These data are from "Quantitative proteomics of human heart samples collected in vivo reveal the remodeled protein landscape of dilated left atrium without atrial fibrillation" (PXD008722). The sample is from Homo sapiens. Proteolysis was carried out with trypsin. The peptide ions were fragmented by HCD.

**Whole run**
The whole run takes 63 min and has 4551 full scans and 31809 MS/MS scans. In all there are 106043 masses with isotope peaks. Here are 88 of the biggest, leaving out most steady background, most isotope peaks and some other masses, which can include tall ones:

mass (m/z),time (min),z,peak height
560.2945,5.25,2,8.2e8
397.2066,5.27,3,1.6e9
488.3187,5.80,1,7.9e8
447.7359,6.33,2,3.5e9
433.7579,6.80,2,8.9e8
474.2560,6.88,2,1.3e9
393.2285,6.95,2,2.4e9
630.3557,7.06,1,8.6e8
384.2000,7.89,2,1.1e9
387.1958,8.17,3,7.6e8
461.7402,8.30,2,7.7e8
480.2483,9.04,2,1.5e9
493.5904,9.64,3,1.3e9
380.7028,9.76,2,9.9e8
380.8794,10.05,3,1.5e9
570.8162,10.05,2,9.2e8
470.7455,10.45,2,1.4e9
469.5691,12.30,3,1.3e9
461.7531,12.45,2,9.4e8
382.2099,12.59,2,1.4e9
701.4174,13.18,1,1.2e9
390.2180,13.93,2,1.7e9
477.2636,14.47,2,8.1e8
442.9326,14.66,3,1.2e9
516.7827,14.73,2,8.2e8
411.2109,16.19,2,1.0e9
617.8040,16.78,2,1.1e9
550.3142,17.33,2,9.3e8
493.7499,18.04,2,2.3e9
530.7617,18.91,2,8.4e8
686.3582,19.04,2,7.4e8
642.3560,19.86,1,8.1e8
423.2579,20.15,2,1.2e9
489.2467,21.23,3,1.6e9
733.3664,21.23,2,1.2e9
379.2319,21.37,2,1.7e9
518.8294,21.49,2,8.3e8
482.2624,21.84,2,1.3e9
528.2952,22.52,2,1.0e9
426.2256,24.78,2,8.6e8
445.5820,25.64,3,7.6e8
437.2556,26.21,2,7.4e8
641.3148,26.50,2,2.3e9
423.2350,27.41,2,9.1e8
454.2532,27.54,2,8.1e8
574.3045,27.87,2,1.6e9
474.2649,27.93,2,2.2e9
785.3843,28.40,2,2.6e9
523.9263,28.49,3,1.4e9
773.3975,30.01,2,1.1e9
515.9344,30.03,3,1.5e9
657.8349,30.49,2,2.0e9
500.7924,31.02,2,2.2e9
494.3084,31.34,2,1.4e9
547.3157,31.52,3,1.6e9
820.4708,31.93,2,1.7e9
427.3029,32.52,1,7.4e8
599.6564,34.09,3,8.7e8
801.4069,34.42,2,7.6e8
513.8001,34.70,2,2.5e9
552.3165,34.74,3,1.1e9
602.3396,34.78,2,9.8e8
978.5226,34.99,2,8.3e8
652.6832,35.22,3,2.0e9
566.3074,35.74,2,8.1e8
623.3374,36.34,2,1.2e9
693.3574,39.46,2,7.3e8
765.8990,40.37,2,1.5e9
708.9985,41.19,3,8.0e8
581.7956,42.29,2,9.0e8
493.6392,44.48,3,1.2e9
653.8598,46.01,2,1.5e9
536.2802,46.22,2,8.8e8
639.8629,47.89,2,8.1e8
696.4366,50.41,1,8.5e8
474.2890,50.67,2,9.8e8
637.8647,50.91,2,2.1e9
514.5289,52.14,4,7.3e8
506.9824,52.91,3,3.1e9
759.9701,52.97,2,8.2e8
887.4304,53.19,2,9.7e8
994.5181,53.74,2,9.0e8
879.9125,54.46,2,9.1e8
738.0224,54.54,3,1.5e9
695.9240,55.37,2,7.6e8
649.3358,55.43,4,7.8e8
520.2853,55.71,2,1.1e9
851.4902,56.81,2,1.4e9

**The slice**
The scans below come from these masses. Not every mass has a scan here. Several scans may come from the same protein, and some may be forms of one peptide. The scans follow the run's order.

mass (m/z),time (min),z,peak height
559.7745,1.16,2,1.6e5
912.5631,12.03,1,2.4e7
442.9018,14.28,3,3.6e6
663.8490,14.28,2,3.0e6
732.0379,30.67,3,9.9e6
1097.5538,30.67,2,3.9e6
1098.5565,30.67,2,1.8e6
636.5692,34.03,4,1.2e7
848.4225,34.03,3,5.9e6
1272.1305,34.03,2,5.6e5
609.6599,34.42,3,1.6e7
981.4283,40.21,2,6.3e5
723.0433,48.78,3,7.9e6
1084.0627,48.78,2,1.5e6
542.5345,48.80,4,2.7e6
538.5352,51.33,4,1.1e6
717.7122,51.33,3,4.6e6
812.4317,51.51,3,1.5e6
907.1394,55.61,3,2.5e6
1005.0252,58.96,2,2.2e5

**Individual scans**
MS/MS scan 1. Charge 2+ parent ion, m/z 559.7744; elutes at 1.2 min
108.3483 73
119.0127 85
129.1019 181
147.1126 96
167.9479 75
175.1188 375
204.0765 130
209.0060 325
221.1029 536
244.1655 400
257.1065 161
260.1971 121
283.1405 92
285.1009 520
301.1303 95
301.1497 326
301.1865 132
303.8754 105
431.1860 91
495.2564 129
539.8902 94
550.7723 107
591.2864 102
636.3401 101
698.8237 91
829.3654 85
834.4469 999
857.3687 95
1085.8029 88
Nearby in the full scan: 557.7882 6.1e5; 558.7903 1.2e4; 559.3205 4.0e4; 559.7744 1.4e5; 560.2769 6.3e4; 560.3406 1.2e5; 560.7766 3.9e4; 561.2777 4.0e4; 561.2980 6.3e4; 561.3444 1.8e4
Sequences that fit:
1. M[Oxidation]HPTPASHPK (prob. 0.80)
Fragment annotation: y1 at 147.1126; y2 at 244.1655; y6 at 636.3401; y8 at 834.4469; b2 at 285.1009; y1-H2O at 129.1019; b2-CH4SO at 221.1029; b8-H2O at 857.3687; a2 at 257.1065; p-H2O 2+ at 550.7723; internal PTPASH at 591.2864

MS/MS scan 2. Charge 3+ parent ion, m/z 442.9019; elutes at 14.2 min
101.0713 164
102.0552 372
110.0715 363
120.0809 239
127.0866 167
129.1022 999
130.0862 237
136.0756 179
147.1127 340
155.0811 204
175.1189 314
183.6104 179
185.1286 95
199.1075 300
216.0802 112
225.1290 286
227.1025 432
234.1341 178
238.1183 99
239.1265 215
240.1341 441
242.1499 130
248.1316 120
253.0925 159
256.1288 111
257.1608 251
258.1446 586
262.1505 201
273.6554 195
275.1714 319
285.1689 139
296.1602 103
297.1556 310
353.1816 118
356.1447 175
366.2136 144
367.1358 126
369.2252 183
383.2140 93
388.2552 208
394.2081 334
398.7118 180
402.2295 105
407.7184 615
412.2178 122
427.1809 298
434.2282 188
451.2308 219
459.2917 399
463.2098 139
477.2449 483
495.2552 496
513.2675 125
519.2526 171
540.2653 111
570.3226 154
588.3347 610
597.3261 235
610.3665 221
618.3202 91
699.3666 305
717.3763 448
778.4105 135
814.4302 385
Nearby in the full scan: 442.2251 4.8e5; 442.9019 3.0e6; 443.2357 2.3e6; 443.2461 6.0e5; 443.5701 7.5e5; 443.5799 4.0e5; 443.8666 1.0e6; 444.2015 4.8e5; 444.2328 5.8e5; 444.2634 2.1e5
Sequences that fit:
1. EKGPTPEEAIQK (prob. 0.99)
Fragment annotation: y1 at 147.1127; y2 at 275.1714; y3 at 388.2552; y4 at 459.2917; y5 at 588.3347; y6 at 717.3763; y7 at 814.4302; y7 2+ at 407.7184; b2 at 258.1446; b4 at 412.2178; b5 at 513.2675; y1-H2O at 129.1022; y1-NH3 at 130.0862; y2-H2O at 257.1608; y5-H2O at 570.3226; y6-H2O at 699.3666; y7-H2O 2+ at 398.7118; b2-H2O at 240.1341; b3-H2O at 297.1556; b4-H2O at 394.2081; b5-H2O at 495.2552; b5-H2O 2+ at 248.1316; a1 at 102.0552; internal GP-CO at 127.0866; internal GP at 155.0811; internal AI at 185.1286; internal PT at 199.1075; internal PE at 227.1025; internal GPT-H2O at 238.1183; internal IQ at 242.1499; internal GPT at 256.1288; internal PTP at 296.1602; internal GPTP at 353.1816; internal PEE at 356.1447; internal PEEA at 427.1809; internal PEEAI at 540.2653; immonium Q at 101.0713

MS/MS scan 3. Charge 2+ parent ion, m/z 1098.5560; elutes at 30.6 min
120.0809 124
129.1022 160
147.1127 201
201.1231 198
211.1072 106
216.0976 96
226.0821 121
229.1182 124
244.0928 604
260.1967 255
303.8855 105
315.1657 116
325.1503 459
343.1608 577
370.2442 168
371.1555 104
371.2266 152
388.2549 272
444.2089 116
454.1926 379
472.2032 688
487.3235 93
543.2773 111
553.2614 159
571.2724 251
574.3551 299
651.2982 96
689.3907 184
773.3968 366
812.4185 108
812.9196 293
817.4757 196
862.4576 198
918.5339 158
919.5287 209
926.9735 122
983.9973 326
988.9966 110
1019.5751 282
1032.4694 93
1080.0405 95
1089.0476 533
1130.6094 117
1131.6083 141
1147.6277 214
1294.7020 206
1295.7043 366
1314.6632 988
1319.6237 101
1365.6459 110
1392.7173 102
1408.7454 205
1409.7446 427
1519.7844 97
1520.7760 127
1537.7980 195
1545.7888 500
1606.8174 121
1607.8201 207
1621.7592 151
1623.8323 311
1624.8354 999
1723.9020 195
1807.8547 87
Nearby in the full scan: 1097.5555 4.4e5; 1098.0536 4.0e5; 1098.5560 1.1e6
Sequences that fit:
1. EVNEVSQN[Deamidated]FQTTKDSVQLK as its M+1 isotope (prob. 0.45)
2. EVNEVSQNFQTTKDSVQLK as its M+2 isotope (prob. 0.25)
3. EVNEVSQ[Deamidated]NFQTTKDSVQLK as its M+1 isotope (prob. 0.20)
Deamidation and a 13C precursor both add about 1 Da.
Fragment annotation for the leading candidate: y1 at 147.1127; y2 at 260.1967; y3 at 388.2549; y4 at 487.3235; y5 at 574.3551; y6 at 689.3907; y7 at 817.4757; y8 at 918.5339; y9 at 1019.5751; y10 at 1147.6277; y11 at 1294.7020; y12 at 1409.7446; y13 at 1537.7980; y14 at 1624.8354; y14 2+ at 812.9196; y15 at 1723.9020; y15 2+ at 862.4576; y16 2+ at 926.9735; y17 2+ at 983.9973; b2 at 229.1182; b3 at 343.1608; b4 at 472.2032; b5 at 571.2724; b14 at 1621.7592; b16 at 1807.8547; y1-H2O at 129.1022; y3-H2O at 370.2442; y3-NH3 at 371.2266; y10-NH3 at 1130.6094; y12-NH3 at 1392.7173; y13-H2O at 1519.7844; y13-NH3 at 1520.7760; y14-H2O at 1606.8174; y14-NH3 at 1607.8201; b2-H2O at 211.1072; b3-H2O at 325.1503; b4-H2O at 454.1926; b5-H2O at 553.2614; a2 at 201.1231; a3 at 315.1657; a4 at 444.2089; a5 at 543.2773; p-H2O 2+ at 1089.0476; internal SQ at 216.0976; internal NE-H2O at 226.0821; internal NE at 244.0928; immonium F at 120.0809; y10-NH3 isotope at 1131.6083; y11 isotope at 1295.7043

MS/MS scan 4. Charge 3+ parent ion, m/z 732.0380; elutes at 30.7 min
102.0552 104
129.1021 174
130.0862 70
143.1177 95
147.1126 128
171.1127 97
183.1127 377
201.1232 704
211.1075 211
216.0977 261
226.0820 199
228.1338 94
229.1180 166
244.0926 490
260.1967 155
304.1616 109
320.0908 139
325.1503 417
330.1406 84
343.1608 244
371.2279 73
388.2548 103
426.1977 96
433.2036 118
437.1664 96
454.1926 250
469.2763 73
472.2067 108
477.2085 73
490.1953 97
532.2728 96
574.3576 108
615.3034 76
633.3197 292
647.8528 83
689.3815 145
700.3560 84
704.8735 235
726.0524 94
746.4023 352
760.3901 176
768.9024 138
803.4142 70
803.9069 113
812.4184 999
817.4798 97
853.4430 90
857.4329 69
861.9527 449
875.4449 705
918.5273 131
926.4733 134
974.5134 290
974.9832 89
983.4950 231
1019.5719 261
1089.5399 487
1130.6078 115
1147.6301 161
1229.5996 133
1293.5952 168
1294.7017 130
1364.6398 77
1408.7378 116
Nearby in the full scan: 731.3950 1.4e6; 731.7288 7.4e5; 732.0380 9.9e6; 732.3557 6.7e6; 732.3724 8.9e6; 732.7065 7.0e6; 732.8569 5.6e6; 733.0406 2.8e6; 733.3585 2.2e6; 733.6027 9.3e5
Sequences that fit:
1. EVNEVSQNFQTTKDSVQLK (prob. 0.99)
Fragment annotation: y1 at 147.1126; y2 at 260.1967; y3 at 388.2548; y5 at 574.3576; y6 at 689.3815; y7 at 817.4798; y8 at 918.5273; y9 at 1019.5719; y10 at 1147.6301; y11 at 1294.7017; y11 2+ at 647.8528; y12 at 1408.7378; y12 2+ at 704.8735; y13 2+ at 768.9024; y14 2+ at 812.4184; y15 2+ at 861.9527; y16 2+ at 926.4733; y17 2+ at 983.4950; b2 at 229.1180; b3 at 343.1608; b4 at 472.2067; y1-H2O at 129.1021; y1-NH3 at 130.0862; y3-NH3 at 371.2279; y10-NH3 at 1130.6078; y13-NH3 2+ at 760.3901; y14-H2O 2+ at 803.4142; y14-NH3 2+ at 803.9069; y15-NH3 2+ at 853.4430; y17-NH3 2+ at 974.9832; b2-H2O at 211.1075; b3-H2O at 325.1503; b4-H2O at 454.1926; a1 at 102.0552; a2 at 201.1232; internal SQ at 216.0977; internal NE-H2O at 226.0820; internal NE at 244.0926; internal SQN at 330.1406; internal SQNF at 477.2085
Likely co-fragmented peptide: VAGM[Oxidation]DVELTVEER (2+, m/z 732.35): b2 at 171.1127; b3 at 228.1338; y2 at 304.1616; y3 at 433.2036; b5 at 490.1953; y4 at 532.2728; y5 at 633.3197; y6 at 746.4023; y7 at 875.4449; y8 at 974.5134; y9 at 1089.5399; y11 at 1293.5952; y12 at 1364.6398

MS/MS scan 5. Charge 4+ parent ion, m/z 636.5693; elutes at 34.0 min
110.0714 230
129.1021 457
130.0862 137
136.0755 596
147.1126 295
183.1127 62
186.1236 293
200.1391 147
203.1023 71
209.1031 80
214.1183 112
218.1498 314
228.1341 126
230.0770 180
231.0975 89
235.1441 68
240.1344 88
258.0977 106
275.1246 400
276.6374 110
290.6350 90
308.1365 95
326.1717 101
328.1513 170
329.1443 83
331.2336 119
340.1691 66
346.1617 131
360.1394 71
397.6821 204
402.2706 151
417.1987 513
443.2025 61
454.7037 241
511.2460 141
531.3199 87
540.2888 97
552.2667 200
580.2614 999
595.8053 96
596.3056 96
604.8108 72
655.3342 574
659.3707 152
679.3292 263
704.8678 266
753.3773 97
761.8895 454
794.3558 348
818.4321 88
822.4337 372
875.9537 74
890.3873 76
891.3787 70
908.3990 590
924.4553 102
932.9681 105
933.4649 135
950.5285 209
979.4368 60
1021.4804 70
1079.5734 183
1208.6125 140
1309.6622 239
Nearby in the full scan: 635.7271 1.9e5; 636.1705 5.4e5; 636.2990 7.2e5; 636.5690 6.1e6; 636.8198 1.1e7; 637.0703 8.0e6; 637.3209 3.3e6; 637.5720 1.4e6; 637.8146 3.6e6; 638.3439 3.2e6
Sequences that fit:
1. HHAAYVN[Deamidated]NLNVTEEKYQEALAK (prob. 0.95)
Fragment annotation: y1 at 147.1126; y2 at 218.1498; y3 at 331.2336; y4 at 402.2706; y6 at 659.3707; y7 at 822.4337; y8 at 950.5285; y9 at 1079.5734; y9 2+ at 540.2888; y10 at 1208.6125; y10 2+ at 604.8108; y11 at 1309.6622; y11 2+ at 655.3342; y12 2+ at 704.8678; y13 2+ at 761.8895; y14 2+ at 818.4321; y16 2+ at 932.9681; b2 at 275.1246; b3 at 346.1617; b4 at 417.1987; b4 2+ at 209.1031; b5 at 580.2614; b5 2+ at 290.6350; b6 at 679.3292; b6 2+ at 340.1691; b7 at 794.3558; b7 2+ at 397.6821; b8 at 908.3990; b8 2+ at 454.7037; b9 at 1021.4804; b9 2+ at 511.2460; y1-H2O at 129.1021; y1-NH3 at 130.0862; y2-H2O at 200.1391; y10-H2O 2+ at 595.8053; y13-NH3 2+ at 753.3773; y16-NH3 2+ at 924.4553; b3-H2O at 328.1513; b8-H2O at 890.3873; b8-NH3 at 891.3787; a5 at 552.2667; internal NV-CO at 186.1236; internal TE-CO at 203.1023; internal NV at 214.1183; internal NL at 228.1341; internal N[Deamidated]N at 230.0770; internal TE at 231.0975; internal VN[Deamidated]N at 329.1443; internal TEE at 360.1394; internal HAAY at 443.2025; immonium H at 110.0714; immonium Y at 136.0755; y10-H2O 2+ isotope at 596.3056; y16 2+ isotope at 933.4649

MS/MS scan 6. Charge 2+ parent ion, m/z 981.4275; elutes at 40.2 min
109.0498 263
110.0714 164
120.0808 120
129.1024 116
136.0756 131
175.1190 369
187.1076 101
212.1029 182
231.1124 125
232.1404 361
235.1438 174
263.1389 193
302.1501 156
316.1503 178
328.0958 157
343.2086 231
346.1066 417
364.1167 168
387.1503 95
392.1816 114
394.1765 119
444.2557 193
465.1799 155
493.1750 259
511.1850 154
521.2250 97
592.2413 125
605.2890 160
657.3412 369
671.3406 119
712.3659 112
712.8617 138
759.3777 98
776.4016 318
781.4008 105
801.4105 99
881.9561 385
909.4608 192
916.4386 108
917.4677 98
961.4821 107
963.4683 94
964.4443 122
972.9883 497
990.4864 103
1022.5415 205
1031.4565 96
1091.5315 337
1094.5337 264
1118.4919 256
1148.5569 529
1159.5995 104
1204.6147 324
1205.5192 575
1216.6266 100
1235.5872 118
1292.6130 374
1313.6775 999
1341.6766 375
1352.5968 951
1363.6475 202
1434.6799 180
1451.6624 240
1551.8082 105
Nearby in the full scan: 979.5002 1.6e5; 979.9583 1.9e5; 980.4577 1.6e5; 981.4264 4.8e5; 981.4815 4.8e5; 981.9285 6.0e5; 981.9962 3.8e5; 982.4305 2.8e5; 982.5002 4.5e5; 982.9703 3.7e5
Sequences that fit:
1. ESM[Oxidation]FVFSSDDEEVTPAR (prob. 0.99)
Fragment annotation: y1 at 175.1190; y3 at 343.2086; y4 at 444.2557; y7 at 801.4105; y8 at 916.4386; y9 at 1031.4565; y10 at 1118.4919; y11 at 1205.5192; y12 at 1352.5968; y13 at 1451.6624; b3 at 364.1167; b4 at 511.1850; b3-H2O at 346.1066; b4-H2O at 493.1750; b5-H2O at 592.2413; internal M[Oxidation]FV at 394.1765; immonium F at 120.0808
Likely co-fragmented peptide: YVEEQPGHLQMGFASIR (2+, m/z 981.48): b2 at 263.1389; b3 at 392.1816; b4 at 521.2250; y7 at 781.4008; y8 at 909.4608; y9 at 1022.5415; y10 at 1159.5995; y11 at 1216.6266; y12 at 1313.6775

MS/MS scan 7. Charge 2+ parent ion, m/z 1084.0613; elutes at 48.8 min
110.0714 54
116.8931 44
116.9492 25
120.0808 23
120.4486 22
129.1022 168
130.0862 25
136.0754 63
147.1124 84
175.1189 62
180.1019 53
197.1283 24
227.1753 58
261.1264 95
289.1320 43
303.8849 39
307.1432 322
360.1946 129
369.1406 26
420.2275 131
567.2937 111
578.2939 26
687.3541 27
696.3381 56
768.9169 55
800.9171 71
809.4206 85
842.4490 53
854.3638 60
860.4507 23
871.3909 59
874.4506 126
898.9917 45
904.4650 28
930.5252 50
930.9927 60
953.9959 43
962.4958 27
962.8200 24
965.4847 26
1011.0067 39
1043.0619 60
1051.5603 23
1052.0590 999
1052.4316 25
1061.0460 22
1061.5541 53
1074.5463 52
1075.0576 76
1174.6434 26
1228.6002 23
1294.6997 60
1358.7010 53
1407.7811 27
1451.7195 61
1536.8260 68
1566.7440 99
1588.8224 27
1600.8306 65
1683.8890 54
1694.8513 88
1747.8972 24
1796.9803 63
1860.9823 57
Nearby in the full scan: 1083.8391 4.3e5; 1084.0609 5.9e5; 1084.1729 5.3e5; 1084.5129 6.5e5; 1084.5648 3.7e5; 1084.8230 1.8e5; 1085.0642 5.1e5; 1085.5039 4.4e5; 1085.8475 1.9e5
Sequences that fit:
1. IM[Oxidation]VIKDIEREDIEFIC[Carbamidomethyl]K (prob. 0.99)
Fragment annotation: y1 at 147.1124; y2 at 307.1432; y3 at 420.2275; y4 at 567.2937; y5 at 696.3381; y6 at 809.4206; y11 at 1451.7195; y12 at 1566.7440; y13 at 1694.8513; y14 2+ at 904.4650; y15 2+ at 953.9959; b2 at 261.1264; b3 at 360.1946; b11 at 1358.7010; b13 at 1600.8306; b13 2+ at 800.9171; b14 at 1747.8972; b14 2+ at 874.4506; b15 at 1860.9823; b15 2+ at 930.9927; b16 2+ at 1011.0067; y1-H2O at 129.1022; y1-NH3 at 130.0862; y2-H2O at 289.1320; b2-CH4SO at 197.1283; b11-CH4SO at 1294.6997; b12-CH4SO at 1407.7811; b13-CH4SO at 1536.8260; b14-CH4SO at 1683.8890; b15-CH4SO at 1796.9803; p-CH4SO 2+ at 1052.0590; p-H2O 2+ at 1075.0576; immonium F at 120.0808

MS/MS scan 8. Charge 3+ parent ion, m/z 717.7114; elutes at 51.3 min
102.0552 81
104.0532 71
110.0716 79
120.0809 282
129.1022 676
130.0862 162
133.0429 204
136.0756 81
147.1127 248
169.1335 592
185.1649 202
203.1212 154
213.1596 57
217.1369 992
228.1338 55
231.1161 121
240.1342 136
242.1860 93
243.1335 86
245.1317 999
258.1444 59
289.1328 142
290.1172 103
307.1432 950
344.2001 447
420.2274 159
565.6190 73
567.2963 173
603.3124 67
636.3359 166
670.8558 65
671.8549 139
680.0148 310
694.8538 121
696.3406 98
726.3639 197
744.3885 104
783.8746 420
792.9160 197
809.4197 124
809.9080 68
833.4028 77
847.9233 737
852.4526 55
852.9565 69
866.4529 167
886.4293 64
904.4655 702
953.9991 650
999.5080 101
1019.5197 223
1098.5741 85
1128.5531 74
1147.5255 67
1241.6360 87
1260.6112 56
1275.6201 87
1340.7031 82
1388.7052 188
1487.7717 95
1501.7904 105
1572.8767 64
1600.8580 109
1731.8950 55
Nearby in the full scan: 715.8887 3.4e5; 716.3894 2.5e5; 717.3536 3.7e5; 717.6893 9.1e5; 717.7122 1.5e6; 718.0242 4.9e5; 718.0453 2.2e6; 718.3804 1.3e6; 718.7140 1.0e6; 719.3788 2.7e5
Against scan 7, the neutral mass is about 16.00 Da lighter. Recurring here: that scan's y1, y2, y3, y4, y5, y6, y14 2+ and y15 2+. Moved by the same mass, divided by the ion's charge: scan 7's b2 to 245.1317, b3 to 344.2001, b13 2+ to 792.9160, b14 to 1731.8950, b14 2+ to 866.4529.
Sequences that fit:
1. IMVIKDIEREDIEFIC[Carbamidomethyl]K (prob. 0.99)
Fragment annotation: y1 at 147.1127; y2 at 307.1432; y3 at 420.2274; y4 at 567.2963; y5 at 696.3406; y6 at 809.4197; y11 2+ at 726.3639; y12 2+ at 783.8746; y13 2+ at 847.9233; y14 2+ at 904.4655; y14 3+ at 603.3124; y15 2+ at 953.9991; y15 3+ at 636.3359; y16 2+ at 1019.5197; y16 3+ at 680.0148; b2 at 245.1317; b3 at 344.2001; b11 2+ at 671.8549; b13 2+ at 792.9160; b14 at 1731.8950; b14 2+ at 866.4529; y1-H2O at 129.1022; y1-NH3 at 130.0862; y2-H2O at 289.1328; y2-NH3 at 290.1172; a2 at 217.1369; internal VI-CO at 185.1649; internal MV-CO at 203.1212; internal VI at 213.1596; internal MV at 231.1161; internal IK at 242.1860; internal IE at 243.1335; immonium E at 102.0552; immonium M at 104.0532; immonium F at 120.0809; immonium C(cam) at 133.0429

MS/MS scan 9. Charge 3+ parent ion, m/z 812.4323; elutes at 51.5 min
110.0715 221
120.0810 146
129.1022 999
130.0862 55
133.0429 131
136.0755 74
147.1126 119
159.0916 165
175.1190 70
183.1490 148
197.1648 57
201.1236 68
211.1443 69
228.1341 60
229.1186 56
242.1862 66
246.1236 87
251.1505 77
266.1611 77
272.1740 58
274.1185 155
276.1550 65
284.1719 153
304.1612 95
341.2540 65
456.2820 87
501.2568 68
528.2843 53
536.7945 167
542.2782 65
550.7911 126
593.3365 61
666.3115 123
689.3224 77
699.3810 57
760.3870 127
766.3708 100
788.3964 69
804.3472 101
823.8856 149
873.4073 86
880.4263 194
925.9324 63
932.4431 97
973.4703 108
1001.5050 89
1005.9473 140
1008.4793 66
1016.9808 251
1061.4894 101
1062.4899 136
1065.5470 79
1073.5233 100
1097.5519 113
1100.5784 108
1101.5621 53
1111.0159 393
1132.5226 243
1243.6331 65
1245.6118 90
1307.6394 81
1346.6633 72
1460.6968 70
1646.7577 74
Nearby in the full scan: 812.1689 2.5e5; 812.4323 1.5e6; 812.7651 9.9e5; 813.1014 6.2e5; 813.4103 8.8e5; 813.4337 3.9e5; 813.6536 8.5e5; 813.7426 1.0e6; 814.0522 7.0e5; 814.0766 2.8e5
Sequences that fit:
1. LKATMDAGKLVSDEM[Oxidation]VVELIEK (prob. 0.90)
Fragment annotation: y1 at 147.1126; y2 at 276.1550; y11 at 1307.6394; y20 2+ at 1097.5519; b2 at 242.1862; b8 at 788.3964; y1-H2O at 129.1022; y1-NH3 at 130.0862; y11-CH4SO at 1243.6331; y20-CH4SO 2+ at 1065.5470; b5-NH3 at 528.2843

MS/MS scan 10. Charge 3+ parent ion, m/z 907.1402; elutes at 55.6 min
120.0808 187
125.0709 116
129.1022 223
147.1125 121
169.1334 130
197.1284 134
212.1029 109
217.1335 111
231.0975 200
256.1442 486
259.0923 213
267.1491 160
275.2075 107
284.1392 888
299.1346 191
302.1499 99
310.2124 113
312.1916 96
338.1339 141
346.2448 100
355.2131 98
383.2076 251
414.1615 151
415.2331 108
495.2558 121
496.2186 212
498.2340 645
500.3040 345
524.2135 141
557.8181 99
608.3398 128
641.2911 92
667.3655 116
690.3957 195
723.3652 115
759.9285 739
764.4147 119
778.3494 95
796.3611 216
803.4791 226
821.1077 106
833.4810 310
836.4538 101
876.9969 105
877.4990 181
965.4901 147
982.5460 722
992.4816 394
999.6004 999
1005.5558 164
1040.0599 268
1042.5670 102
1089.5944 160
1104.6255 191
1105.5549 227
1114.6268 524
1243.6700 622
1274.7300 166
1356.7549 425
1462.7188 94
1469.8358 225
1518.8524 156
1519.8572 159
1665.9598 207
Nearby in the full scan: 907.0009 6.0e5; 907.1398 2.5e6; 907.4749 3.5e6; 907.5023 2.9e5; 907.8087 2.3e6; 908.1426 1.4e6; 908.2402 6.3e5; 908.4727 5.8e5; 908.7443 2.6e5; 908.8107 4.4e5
Sequences that fit:
1. EEPWVDPNSPVLLEDPVLC[Carbamidomethyl]ALAKK (prob. 0.99)
Fragment annotation: y1 at 147.1125; y2 at 275.2075; y3 at 346.2448; y6 at 690.3957; y7 at 803.4791; y9 at 999.6004; y9 2+ at 500.3040; y10 at 1114.6268; y10 2+ at 557.8181; y11 at 1243.6700; y12 at 1356.7549; y13 at 1469.8358; y15 at 1665.9598; y15 2+ at 833.4810; y16 2+ at 876.9969; y18 2+ at 982.5460; y19 2+ at 1040.0599; y20 2+ at 1089.5944; y22 3+ at 821.1077; b2 at 259.0923; b5 at 641.2911; y1-H2O at 129.1022; b3-H2O at 338.1339; b4-H2O at 524.2135; a2 at 231.0975; internal PV-CO at 169.1334; internal PV at 197.1284; internal PN at 212.1029; internal PW-CO at 256.1442; internal PW at 284.1392; internal PNS at 299.1346; internal PVL at 310.2124; internal PWV at 383.2076; internal DPNS at 414.1615; internal PNSPV at 495.2558; internal PWVD at 498.2340; internal PNSPVL at 608.3398; internal PVLLED at 667.3655; y16 2+ isotope at 877.4990

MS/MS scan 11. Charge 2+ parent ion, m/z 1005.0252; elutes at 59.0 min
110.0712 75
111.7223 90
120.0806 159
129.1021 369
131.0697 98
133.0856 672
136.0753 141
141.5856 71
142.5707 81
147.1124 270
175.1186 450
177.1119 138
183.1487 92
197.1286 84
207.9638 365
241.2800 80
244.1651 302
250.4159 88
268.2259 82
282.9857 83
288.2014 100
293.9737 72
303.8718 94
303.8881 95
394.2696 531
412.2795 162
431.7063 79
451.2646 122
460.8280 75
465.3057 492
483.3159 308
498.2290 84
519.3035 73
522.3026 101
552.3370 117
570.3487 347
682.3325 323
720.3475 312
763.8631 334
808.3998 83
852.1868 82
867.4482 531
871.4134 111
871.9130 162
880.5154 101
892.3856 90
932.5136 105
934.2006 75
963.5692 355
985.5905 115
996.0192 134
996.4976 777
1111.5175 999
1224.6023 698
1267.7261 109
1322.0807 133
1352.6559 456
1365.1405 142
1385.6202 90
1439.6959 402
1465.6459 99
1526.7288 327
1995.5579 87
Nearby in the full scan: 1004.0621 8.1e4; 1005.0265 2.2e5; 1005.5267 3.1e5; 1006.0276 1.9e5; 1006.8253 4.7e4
Sequences that fit:
1. [Myristoyl]-GGSASSQLDEGKC[Carbamidomethyl]AYIR (prob. 0.90)
Fragment annotation: y1 at 175.1186; y2 at 288.2014; y3 at 451.2646; y4 at 522.3026; y5 at 682.3325; y7 at 867.4482; y8 at 996.4976; y9 at 1111.5175; y10 at 1224.6023; y11 at 1352.6559; y12 at 1439.6959; y12 2+ at 720.3475; y13 at 1526.7288; y13 2+ at 763.8631; y16 2+ at 871.4134; b1 at 268.2259; b3 at 412.2795; b4 at 483.3159; b5 at 570.3487; b3-H2O at 394.2696; b4-H2O at 465.3057; b5-H2O at 552.3370; b8-H2O at 880.5154; p-H2O 2+ at 996.0192; immonium Y at 136.0753; y16 2+ isotope at 871.9130

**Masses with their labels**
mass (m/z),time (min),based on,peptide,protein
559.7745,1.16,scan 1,M[Oxidation]HPTPASHPK (uncertain),"SYNRG, if the peptide is right"
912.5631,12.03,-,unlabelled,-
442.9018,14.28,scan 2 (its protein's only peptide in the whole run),EKGPTPEEAIQK,CHMP4A (rests on one peptide)
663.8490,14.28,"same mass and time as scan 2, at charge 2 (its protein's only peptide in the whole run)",EKGPTPEEAIQK,CHMP4A (rests on one peptide)
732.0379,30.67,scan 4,EVNEVSQNFQTTKDSVQLK,NIBAN1
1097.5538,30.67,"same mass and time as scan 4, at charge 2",EVNEVSQNFQTTKDSVQLK,NIBAN1
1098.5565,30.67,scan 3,EVNEVSQN[Deamidated]FQTTKDSVQLK as its M+1 isotope (uncertain),NIBAN1
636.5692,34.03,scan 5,HHAAYVN[Deamidated]NLNVTEEKYQEALAK,SOD2
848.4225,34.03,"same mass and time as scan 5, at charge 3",HHAAYVN[Deamidated]NLNVTEEKYQEALAK,SOD2
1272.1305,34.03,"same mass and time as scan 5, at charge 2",HHAAYVN[Deamidated]NLNVTEEKYQEALAK,SOD2
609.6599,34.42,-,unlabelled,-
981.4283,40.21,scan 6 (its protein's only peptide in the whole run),ESM[Oxidation]FVFSSDDEEVTPAR,SESN1 (rests on one peptide)
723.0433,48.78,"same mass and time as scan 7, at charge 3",IM[Oxidation]VIKDIEREDIEFIC[Carbamidomethyl]K,CCT4
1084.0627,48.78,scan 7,IM[Oxidation]VIKDIEREDIEFIC[Carbamidomethyl]K,CCT4
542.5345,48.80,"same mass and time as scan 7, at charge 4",IM[Oxidation]VIKDIEREDIEFIC[Carbamidomethyl]K,CCT4
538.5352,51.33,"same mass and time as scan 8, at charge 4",IMVIKDIEREDIEFIC[Carbamidomethyl]K,CCT4
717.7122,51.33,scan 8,IMVIKDIEREDIEFIC[Carbamidomethyl]K,CCT4
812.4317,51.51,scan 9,LKATMDAGKLVSDEM[Oxidation]VVELIEK,AK2
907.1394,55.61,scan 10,EEPWVDPNSPVLLEDPVLC[Carbamidomethyl]ALAKK,AKR1C1 (or a close relative)
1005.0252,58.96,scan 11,[Myristoyl]-GGSASSQLDEGKC[Carbamidomethyl]AYIR,NIBAN1

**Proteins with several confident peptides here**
- Scans 3, 4 and 11: 2 peptides of Protein Niban 1 (NIBAN1, Q9BZQ8). These scans cover residues 2-18 and 372-390 of its 928 residues.